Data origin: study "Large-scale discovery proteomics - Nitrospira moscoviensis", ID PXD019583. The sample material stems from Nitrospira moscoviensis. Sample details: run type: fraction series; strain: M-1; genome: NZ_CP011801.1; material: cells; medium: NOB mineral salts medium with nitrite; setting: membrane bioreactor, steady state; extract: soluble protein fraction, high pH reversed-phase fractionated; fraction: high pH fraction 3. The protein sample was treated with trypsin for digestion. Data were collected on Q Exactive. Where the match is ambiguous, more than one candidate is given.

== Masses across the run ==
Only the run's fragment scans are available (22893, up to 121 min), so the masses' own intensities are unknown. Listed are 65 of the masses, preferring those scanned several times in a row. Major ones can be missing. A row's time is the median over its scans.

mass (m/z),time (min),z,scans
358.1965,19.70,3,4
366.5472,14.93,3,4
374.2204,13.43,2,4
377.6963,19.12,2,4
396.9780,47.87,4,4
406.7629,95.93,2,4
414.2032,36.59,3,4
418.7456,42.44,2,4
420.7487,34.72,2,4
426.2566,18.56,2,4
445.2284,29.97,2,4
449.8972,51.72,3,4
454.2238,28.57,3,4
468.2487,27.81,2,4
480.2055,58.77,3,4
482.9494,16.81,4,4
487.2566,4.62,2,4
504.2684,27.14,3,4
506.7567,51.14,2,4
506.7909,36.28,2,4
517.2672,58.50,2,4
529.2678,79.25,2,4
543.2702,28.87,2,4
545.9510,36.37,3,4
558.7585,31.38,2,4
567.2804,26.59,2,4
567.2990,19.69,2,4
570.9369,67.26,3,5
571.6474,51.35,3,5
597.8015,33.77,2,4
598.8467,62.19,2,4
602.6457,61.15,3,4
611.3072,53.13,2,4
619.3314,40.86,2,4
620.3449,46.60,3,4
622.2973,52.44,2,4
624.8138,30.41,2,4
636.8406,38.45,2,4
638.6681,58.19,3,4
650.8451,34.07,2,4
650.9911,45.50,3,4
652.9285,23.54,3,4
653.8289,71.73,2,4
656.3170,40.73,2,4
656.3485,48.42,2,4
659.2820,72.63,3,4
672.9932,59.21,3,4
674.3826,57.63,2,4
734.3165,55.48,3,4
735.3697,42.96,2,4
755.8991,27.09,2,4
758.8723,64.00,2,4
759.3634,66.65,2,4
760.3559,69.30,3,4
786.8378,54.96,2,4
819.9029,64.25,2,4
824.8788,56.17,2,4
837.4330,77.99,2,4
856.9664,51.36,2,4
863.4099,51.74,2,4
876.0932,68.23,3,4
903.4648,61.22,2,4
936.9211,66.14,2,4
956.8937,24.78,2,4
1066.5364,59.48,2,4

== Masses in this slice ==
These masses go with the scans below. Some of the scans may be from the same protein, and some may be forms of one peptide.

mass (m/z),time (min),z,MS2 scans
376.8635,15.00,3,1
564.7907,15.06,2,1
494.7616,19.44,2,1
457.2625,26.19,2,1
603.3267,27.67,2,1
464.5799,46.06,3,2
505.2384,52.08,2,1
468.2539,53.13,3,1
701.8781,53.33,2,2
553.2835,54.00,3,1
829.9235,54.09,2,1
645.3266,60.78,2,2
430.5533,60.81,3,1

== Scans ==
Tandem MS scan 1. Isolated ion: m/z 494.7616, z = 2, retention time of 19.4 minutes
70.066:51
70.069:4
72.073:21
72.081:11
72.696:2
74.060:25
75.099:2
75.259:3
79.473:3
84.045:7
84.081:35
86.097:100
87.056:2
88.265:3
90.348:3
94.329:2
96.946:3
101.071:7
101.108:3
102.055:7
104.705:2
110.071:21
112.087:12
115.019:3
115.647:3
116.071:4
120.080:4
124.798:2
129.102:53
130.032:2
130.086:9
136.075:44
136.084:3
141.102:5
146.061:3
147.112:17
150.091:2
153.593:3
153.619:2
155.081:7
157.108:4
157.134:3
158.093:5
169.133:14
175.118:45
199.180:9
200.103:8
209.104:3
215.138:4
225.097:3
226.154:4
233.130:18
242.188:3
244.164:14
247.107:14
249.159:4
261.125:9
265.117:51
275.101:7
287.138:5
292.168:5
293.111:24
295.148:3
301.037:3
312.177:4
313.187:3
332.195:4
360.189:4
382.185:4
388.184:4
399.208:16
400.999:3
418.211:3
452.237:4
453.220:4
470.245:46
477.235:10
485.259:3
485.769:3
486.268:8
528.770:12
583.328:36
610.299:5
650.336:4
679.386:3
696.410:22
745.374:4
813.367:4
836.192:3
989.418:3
Peptide: EYLIASHR, confident
What each peak is:
| m/z | ion |
|---|---|
| 86.097 | immonium L/I |
| 265.117 | a2 |
| 470.245 | y4 |
| 175.118 | y1 |
| 136.075 | immonium Y |
| 583.328 | y5 |
| 293.111 | b2 |
| 696.410 | y6 |
| 110.071 | immonium H |
| 399.208 | y3 |
| 112.087 | immonium R-NH3 |
| 275.101 | b2-H2O |
| 84.045 | immonium E-H2O |
| 102.055 | a1 |
| 158.093 | y1-NH3 |
| 292.168 | y5^2 |
| 382.185 | y3-NH3 |
| 312.177 | y2 |
| 388.184 | b3-H2O |
| 453.220 | y4-NH3 |
| 452.237 | y4-H2O |
| 157.108 | y1-H2O |
| 295.148 | y2-NH3 |
| 225.097 | int SH |
| 679.386 | y6-NH3 |

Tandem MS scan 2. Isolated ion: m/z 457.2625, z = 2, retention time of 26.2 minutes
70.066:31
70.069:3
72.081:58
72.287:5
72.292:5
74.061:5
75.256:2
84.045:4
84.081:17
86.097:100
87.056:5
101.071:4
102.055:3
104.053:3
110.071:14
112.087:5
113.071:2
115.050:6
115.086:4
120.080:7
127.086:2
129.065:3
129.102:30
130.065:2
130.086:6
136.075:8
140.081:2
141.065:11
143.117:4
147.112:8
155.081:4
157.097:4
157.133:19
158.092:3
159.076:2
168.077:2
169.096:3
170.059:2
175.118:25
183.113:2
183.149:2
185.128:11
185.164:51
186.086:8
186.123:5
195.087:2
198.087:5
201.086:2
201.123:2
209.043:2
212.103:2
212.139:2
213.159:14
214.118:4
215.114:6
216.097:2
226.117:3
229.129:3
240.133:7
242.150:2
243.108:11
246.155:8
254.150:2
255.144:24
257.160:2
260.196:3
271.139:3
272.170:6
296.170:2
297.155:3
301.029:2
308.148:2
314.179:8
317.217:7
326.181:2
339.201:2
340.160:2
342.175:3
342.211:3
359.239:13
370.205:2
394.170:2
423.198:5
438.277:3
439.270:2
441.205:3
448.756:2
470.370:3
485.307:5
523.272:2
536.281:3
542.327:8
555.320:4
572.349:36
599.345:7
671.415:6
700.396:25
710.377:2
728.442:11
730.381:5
Peptide: GGAGVNVLAR, confident
What each peak is:
| m/z | ion |
|---|---|
| 86.097 | immonium L/I |
| 72.081 | immonium V |
| 572.349 | y5 |
| 175.118 | y1 |
| 359.239 | y3 |
| 243.108 | b4 |
| 728.442 | y7 |
| 246.155 | y2 |
| 314.179 | a5 |
| 186.086 | b3 |
| 671.415 | y6 |
| 115.050 | b2 |
| 215.114 | a4 |
| 112.087 | immonium R-NH3 |
| 87.056 | a2 |
| 555.320 | y5-NH3 |
| 271.139 | int GVN |
| 158.092 | a3 |
| 342.211 | y3-NH3 |
| 342.175 | b5 |
| 229.129 | y2-NH3 |
| 370.205 | int GVNV |
| 168.077 | b3-H2O |
Probably co-isolated: LVTGGPAGLK (2+), giving y1 147.112, b2 213.159, y2 260.196, y3 317.217, y5 485.307, y6 542.327, y7 599.345, y8 700.396

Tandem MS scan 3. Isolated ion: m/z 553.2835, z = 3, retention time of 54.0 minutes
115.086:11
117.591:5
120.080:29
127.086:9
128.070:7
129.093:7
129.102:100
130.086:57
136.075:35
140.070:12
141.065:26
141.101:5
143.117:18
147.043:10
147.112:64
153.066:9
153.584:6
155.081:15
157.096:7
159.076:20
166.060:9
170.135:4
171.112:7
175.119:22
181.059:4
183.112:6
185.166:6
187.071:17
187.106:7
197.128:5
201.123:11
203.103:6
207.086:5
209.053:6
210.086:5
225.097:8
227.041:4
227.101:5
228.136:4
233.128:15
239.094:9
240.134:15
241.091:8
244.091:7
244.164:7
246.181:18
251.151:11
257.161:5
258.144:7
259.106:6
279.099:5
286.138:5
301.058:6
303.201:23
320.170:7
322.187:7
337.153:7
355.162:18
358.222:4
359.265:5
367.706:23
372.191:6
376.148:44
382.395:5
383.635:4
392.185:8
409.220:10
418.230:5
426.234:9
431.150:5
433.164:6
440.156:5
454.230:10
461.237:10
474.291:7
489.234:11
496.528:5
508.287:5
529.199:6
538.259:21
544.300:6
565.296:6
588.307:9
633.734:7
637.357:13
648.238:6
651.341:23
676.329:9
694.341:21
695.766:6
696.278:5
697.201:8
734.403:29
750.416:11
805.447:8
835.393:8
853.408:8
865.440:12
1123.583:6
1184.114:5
Peptide: ADVIHSTEAPYDLVK, confident
What each peak is:
| m/z | ion |
|---|---|
| 129.102 | y1-H2O |
| 147.112 | y1 |
| 130.086 | y1-NH3 |
| 376.148 | int PYD |
| 136.075 | immonium Y |
| 734.403 | y6 |
| 367.706 | y6^2 |
| 159.076 | a2 |
| 246.181 | y2 |
| 187.071 | b2 |
| 637.357 | y5 |
| 489.234 | int PYDL |
| 853.408 | b8 |
| 835.393 | b8-H2O |
| 805.447 | y7 |
| 258.144 | a3 |
| 474.291 | y4 |
| 359.265 | y3 |
| 286.138 | b3 |

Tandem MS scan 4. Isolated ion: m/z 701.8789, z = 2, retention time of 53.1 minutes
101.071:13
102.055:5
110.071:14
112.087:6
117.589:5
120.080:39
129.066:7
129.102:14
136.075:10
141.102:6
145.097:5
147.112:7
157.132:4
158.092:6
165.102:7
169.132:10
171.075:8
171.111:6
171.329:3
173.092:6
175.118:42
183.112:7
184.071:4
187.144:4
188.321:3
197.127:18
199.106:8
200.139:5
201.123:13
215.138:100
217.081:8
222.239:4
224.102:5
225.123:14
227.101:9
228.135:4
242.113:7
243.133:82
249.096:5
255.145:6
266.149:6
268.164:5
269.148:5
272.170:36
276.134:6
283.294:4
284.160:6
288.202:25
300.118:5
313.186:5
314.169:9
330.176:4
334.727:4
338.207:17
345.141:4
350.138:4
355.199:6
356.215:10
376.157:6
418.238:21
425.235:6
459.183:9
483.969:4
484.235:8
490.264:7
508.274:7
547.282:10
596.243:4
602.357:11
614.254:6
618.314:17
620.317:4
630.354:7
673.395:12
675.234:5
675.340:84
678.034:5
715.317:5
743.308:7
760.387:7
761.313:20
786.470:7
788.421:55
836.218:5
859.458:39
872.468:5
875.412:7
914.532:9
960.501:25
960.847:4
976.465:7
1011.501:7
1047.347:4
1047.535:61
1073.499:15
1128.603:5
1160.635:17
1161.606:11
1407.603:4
Peptide: EIISTAIGAEAATR, confident
What each peak is:
| m/z | ion |
|---|---|
| 215.138 | a2 |
| 675.340 | y7 |
| 243.133 | b2 |
| 1047.535 | y11 |
| 788.421 | y8 |
| 175.118 | y1 |
| 859.458 | y9 |
| 960.501 | y10 |
| 418.238 | y4 |
| 338.207 | b3-H2O |
| 1160.635 | y12 |
| 618.314 | y6 |
| 225.123 | b2-H2O |
| 201.123 | int IS |
| 101.071 | int GA-CO |
| 356.215 | b3 |
| 547.282 | y5 |
| 183.112 | int IS-H2O |
| 129.066 | int GA |
| 173.092 | int TA |
| 158.092 | y1-NH3 |
| 112.087 | immonium R-NH3 |
| 425.235 | b4-H2O |
| 171.111 | int IG |
| 102.055 | a1 |
| 145.097 | int TA-CO |
| 313.186 | int AIGA |
| 330.176 | y3-NH3 |

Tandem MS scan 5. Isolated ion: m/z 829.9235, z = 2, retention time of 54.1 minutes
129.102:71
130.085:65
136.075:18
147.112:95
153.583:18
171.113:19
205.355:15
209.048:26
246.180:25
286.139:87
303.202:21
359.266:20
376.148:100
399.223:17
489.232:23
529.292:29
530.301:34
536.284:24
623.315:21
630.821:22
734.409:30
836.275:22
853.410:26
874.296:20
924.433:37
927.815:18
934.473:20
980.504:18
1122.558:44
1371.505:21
Peptide: ADVIHSTEAPYDLVK at M+1, confident
What each peak is:
| m/z | ion |
|---|---|
| 376.148 | int PYD |
| 147.112 | y1 |
| 286.139 | b3 |
| 129.102 | y1-H2O |
| 130.085 | y1-NH3 |
| 1122.558 | y10 |
| 924.433 | b9 |
| 734.409 | y6 |
| 853.410 | b8 |
| 246.180 | y2 |
| 536.284 | b5 |
| 489.232 | int PYDL |
| 623.315 | b6 |
| 934.473 | y8 |
| 359.266 | y3 |
| 136.075 | immonium Y |
| 399.223 | b4 |

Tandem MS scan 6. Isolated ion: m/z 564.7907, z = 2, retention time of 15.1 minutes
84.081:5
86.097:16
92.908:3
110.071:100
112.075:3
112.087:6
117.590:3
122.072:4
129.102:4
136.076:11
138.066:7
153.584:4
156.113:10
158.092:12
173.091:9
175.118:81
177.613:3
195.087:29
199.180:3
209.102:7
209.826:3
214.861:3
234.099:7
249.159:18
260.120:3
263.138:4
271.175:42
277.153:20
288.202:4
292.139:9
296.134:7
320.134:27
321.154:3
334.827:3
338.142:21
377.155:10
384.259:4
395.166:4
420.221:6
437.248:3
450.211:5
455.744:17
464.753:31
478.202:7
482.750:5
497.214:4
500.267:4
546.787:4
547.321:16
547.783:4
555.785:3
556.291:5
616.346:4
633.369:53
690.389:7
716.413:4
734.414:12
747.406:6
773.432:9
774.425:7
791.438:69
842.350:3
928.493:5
Peptide: EAHGTPVYVR, confident
What each peak is:
| m/z | ion |
|---|---|
| 110.071 | immonium H |
| 175.118 | y1 |
| 791.438 | y7 |
| 633.369 | y5 |
| 464.753 | y8^2 |
| 195.087 | int HG |
| 320.134 | b3-H2O |
| 338.142 | b3 |
| 455.744 | y8-H2O^2 |
| 734.414 | y6 |
| 158.092 | y1-NH3 |
| 136.076 | immonium Y |
| 377.155 | b4-H2O |
| 173.091 | a2 |
| 773.432 | y7-H2O |
| 478.202 | b5-H2O |
| 209.102 | int AH |
| 296.134 | int HGT |
| 420.221 | y3-NH3 |
| 112.087 | immonium R-NH3 |
| 928.493 | y8 |
| 263.138 | int VY |
| 395.166 | b4 |
| 616.346 | y5-NH3 |
| 716.413 | y6-H2O |
| 500.267 | y9^2 |
| 437.248 | y3 |
| 555.785 | parent-H2O^2 |

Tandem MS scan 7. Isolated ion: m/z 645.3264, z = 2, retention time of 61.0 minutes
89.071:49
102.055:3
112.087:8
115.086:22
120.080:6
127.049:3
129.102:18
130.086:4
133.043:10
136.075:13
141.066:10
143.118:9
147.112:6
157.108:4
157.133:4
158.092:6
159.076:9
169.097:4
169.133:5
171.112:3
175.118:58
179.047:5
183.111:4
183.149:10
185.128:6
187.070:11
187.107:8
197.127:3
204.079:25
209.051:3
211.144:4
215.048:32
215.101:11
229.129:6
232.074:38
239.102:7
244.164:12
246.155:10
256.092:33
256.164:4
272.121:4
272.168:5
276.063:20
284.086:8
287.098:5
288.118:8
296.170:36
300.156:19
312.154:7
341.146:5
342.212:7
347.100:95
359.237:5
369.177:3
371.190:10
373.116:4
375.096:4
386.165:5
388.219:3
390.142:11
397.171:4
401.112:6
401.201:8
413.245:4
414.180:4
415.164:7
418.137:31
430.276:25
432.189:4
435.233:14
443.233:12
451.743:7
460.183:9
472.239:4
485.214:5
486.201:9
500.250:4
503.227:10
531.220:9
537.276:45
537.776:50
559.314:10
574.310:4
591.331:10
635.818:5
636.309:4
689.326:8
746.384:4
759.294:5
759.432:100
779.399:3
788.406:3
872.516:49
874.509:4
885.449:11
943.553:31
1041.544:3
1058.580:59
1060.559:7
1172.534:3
Peptide: AC[Carbamidomethyl]DALISEALAR, confident
What each peak is:
| m/z | ion |
|---|---|
| 759.432 | y7 |
| 347.100 | b3 |
| 1058.580 | y10 |
| 175.118 | y1 |
| 872.516 | y8 |
| 232.074 | b2 |
| 418.137 | b4 |
| 943.553 | y9 |
| 430.276 | y4 |
| 204.079 | a2 |
| 276.063 | int C[Carbamidomethyl]D |
| 300.156 | int DAL |
| 187.070 | int DA |
| 390.142 | a4 |
| 559.314 | y5 |
| 246.155 | y2 |
| 133.043 | immonium C(cam) |
| 503.227 | a5 |
| 531.220 | b5 |
| 159.076 | int DA-CO |
| 460.183 | int C[Carbamidomethyl]DAL |
| 112.087 | immonium R-NH3 |
| 401.201 | int ISEA |
| 288.118 | int SEA |
| 342.212 | y3-NH3 |
| 229.129 | y2-NH3 |
| 158.092 | y1-NH3 |
| 185.128 | int AL |
| 359.237 | y3 |
| 256.164 | int ALA |
| 413.245 | y4-NH3 |
| 157.133 | int AL-CO |
| 157.108 | y1-H2O |
| 102.055 | immonium E |
| 1041.544 | y10-NH3 |

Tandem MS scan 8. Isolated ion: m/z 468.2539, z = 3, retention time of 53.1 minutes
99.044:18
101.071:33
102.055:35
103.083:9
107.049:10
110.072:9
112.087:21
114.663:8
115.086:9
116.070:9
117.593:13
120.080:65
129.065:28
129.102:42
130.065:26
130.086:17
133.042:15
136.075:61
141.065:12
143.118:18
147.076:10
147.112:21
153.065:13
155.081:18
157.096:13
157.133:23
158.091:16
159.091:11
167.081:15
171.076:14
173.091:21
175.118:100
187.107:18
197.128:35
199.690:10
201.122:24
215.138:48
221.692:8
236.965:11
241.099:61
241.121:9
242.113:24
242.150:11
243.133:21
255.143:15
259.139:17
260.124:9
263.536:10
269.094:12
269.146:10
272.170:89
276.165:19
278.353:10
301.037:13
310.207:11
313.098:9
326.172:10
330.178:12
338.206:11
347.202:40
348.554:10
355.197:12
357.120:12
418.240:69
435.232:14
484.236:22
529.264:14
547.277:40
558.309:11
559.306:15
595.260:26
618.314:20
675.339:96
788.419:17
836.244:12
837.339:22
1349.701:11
Same neutral mass as scan 4, in a different charge state and at about the same time. Shared peaks include scan 4's b2, y1, y4, y5, y6, y7 and y8.
Peptide: EIISTAIGAEAATR, confident
What each peak is:
| m/z | ion |
|---|---|
| 175.118 | y1 |
| 675.339 | y7 |
| 418.240 | y4 |
| 215.138 | a2 |
| 547.277 | y5 |
| 347.202 | y3 |
| 102.055 | a1 |
| 242.113 | int STA-H2O |
| 112.087 | immonium R-NH3 |
| 243.133 | b2 |
| 618.314 | y6 |
| 276.165 | y2 |
| 788.419 | y8 |
| 259.139 | y2-NH3 |
| 158.091 | y1-NH3 |
| 529.264 | y5-H2O |
| 330.178 | y3-NH3 |
| 242.150 | int AIG |
| 338.206 | b3-H2O |
| 260.124 | int STA |

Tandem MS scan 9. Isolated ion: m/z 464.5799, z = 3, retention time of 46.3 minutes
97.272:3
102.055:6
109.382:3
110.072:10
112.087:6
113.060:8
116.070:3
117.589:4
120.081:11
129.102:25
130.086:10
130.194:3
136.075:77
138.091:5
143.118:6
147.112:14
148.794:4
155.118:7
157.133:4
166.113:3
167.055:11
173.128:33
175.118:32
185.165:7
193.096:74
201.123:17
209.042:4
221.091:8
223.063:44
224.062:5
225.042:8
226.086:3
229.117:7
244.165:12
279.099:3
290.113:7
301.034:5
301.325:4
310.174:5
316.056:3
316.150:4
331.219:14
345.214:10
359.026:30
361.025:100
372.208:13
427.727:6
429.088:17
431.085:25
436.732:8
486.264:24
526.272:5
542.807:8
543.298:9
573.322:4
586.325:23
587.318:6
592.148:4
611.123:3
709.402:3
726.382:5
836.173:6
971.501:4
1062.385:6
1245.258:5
Peptide: GYSIVESLPDRR, confident
What each peak is:
| m/z | ion |
|---|---|
| 136.075 | immonium Y |
| 193.096 | a2 |
| 175.118 | y1 |
| 486.264 | y8^2 |
| 586.325 | y10^2 |
| 331.219 | y2 |
| 372.208 | y6^2 |
| 543.298 | y4 |
| 542.807 | y9^2 |
| 436.732 | y7^2 |
| 221.091 | b2 |
| 290.113 | b3-H2O |
| 112.087 | immonium R-NH3 |
| 102.055 | immonium E |
| 427.727 | y7-H2O^2 |
| 526.272 | y4-NH3 |
| 726.382 | y6-NH3 |
| 316.150 | int VES |
| 166.113 | y2^2 |

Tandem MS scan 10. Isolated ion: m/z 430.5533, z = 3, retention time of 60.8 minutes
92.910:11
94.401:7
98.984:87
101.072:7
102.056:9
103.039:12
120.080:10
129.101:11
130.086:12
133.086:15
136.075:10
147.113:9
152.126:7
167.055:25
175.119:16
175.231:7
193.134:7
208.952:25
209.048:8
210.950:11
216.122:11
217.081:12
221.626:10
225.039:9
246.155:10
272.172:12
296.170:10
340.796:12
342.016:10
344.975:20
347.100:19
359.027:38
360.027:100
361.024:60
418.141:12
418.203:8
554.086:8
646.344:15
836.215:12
Same neutral mass as scan 7, in a different charge state and at about the same time. The peaks in common include scan 7's b3, b4, y1 and y2.
Peptide: AC[Carbamidomethyl]DALISEALAR, probable
What each peak is:
| m/z | ion |
|---|---|
| 347.100 | b3 |
| 175.119 | y1 |
| 646.344 | y6 |
| 418.141 | b4 |
| 246.155 | y2 |
| 102.056 | immonium E |

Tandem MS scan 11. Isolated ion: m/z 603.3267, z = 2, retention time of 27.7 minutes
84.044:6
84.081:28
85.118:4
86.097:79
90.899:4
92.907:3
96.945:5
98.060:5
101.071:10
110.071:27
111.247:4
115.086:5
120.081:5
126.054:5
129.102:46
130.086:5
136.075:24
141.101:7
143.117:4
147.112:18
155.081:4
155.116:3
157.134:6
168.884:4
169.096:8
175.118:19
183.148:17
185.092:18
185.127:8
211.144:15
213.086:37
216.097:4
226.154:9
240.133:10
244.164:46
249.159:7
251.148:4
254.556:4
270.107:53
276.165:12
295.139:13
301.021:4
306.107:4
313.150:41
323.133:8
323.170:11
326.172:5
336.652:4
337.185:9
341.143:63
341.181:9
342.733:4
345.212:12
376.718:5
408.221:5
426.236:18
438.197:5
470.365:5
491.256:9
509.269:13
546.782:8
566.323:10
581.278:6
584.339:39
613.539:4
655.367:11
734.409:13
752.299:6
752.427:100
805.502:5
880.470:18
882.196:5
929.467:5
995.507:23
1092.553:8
Peptide: IPDGAPAPAATPK, confident
What each peak is:
| m/z | ion |
|---|---|
| 752.427 | y8 |
| 86.097 | immonium L/I |
| 341.143 | int PDGA |
| 270.107 | int PDG |
| 129.102 | y1-H2O |
| 244.164 | y2 |
| 584.339 | y6 |
| 84.081 | immonium K-NH3 |
| 995.507 | y11 |
| 147.112 | y1 |
| 183.148 | a2 |
| 211.144 | b2 |
| 734.409 | y8-H2O |
| 509.269 | int PAPAAT |
| 345.212 | y3 |
| 655.367 | y7 |
| 566.323 | y6-H2O |
| 240.133 | int APA |
| 337.185 | int APAP |
| 341.181 | int PAAT |
| 226.154 | y2-H2O |
| 546.782 | y12^2 |
| 1092.553 | y12 |
| 130.086 | y1-NH3 |
| 376.718 | y8^2 |
| 408.221 | int PAPAA |
| 438.197 | int PDGAP |
| 326.172 | b3 |

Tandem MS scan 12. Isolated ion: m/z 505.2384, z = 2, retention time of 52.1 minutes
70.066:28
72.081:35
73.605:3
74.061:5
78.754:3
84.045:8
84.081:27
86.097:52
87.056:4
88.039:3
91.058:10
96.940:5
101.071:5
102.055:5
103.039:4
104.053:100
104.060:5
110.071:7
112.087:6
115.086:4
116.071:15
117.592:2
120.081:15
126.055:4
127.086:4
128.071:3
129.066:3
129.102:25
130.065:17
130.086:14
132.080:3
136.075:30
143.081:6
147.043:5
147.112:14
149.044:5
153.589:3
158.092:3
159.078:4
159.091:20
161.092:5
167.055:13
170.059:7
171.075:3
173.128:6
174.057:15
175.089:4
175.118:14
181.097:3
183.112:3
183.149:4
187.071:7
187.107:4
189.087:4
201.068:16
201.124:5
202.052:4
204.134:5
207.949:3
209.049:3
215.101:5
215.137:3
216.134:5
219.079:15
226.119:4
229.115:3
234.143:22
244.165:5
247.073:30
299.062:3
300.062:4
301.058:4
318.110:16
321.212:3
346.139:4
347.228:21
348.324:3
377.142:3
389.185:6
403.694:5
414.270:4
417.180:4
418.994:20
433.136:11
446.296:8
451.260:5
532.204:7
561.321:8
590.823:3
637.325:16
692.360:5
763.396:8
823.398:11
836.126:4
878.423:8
Peptide: MDAMDVLSK, confident
What each peak is:
| m/z | ion |
|---|---|
| 104.053 | immonium M |
| 86.097 | immonium L/I |
| 72.081 | immonium V |
| 247.073 | b2 |
| 84.081 | immonium K-NH3 |
| 129.102 | y1-H2O |
| 234.143 | y2 |
| 347.228 | y3 |
| 318.110 | b3 |
| 219.079 | a2 |
| 147.112 | y1 |
| 130.086 | y1-NH3 |
| 433.136 | int DAMD |
| 763.396 | y7 |
| 446.296 | y4 |
| 561.321 | y5 |
| 878.423 | y8 |
| 216.134 | y2-H2O |
| 692.360 | y6 |
| 417.180 | int AMDV |
| 346.139 | int MDV |
| 88.039 | immonium D |
| 215.137 | y4-NH3^2 |

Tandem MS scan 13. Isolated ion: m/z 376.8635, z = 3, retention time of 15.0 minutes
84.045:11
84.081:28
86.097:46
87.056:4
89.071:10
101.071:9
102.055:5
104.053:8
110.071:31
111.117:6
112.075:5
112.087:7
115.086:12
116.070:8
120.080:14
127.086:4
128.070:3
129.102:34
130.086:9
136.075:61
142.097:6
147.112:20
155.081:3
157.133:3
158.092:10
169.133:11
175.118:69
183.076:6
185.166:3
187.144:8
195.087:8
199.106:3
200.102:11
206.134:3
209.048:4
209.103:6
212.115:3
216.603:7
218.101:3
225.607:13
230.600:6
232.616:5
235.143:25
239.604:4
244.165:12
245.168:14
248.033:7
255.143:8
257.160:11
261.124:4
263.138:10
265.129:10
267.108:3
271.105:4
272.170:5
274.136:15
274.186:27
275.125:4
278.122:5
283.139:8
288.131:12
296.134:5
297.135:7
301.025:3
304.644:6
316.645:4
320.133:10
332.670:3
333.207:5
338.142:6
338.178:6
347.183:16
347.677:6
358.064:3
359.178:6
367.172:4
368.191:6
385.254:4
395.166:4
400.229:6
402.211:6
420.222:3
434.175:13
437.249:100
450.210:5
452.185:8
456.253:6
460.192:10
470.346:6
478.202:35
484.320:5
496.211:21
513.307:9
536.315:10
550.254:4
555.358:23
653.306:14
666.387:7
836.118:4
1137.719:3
Same neutral mass as scan 6, in a different charge state and at about the same time. Recurring here: that scan's b3, b4, y1 and y3.
Peptide: EAHGTPVYVR, confident
What each peak is:
| m/z | ion |
|---|---|
| 437.249 | y3 |
| 175.118 | y1 |
| 136.075 | immonium Y |
| 478.202 | b5-H2O |
| 110.071 | immonium H |
| 274.186 | y2 |
| 496.211 | b5 |
| 288.131 | b6-H2O^2 |
| 84.045 | immonium E-H2O |
| 257.160 | y2-NH3 |
| 320.133 | b3-H2O |
| 158.092 | y1-NH3 |
| 536.315 | y4 |
| 297.135 | b6^2 |
| 112.087 | immonium R-NH3 |
| 183.076 | b2-H2O |
| 338.142 | b3 |
| 102.055 | a1 |
| 296.134 | int HGT |
| 278.122 | int HGT-H2O |
| 239.604 | b5-H2O^2 |
| 367.172 | a4 |
| 395.166 | b4 |
| 420.222 | y3-NH3 |

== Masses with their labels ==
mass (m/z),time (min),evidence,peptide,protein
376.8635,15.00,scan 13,EAHGTPVYVR,czcA
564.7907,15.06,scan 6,EAHGTPVYVR,czcA
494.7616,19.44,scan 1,EYLIASHR,cobT
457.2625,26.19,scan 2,GGAGVNVLAR,cobT
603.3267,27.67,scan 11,IPDGAPAPAATPK,rsfS
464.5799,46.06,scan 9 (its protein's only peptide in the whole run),GYSIVESLPDRR,xseA (rests on one peptide)
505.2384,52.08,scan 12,MDAMDVLSK,cobT
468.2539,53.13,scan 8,EIISTAIGAEAATR,czcA
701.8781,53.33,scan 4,EIISTAIGAEAATR,czcA
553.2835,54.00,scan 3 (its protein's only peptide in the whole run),ADVIHSTEAPYDLVK,murA (rests on one peptide)
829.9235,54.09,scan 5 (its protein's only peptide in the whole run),ADVIHSTEAPYDLVK at M+1,murA (rests on one peptide)
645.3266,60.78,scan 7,AC[Carbamidomethyl]DALISEALAR,PPM-type phosphatase domain-containing protein (A0A0K2GAA2)
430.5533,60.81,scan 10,AC[Carbamidomethyl]DALISEALAR,PPM-type phosphatase domain-containing protein (A0A0K2GAA2)

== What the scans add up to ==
- Scans 1, 2 and 12: 3 peptides of Nicotinate-nucleotide--dimethylbenzimidazole phosphoribosyltransferase (cobT, A0A0K2GCC8). These scans cover residues 94-103, 230-238 and 284-291 of its 352 residues.
- Scans 4, 6, 8 and 13: 2 peptides of Cation efflux system protein CzcA (czcA, A0A0K2GDU9). These scans cover residues 257-266 and 745-758 of its 1055 residues.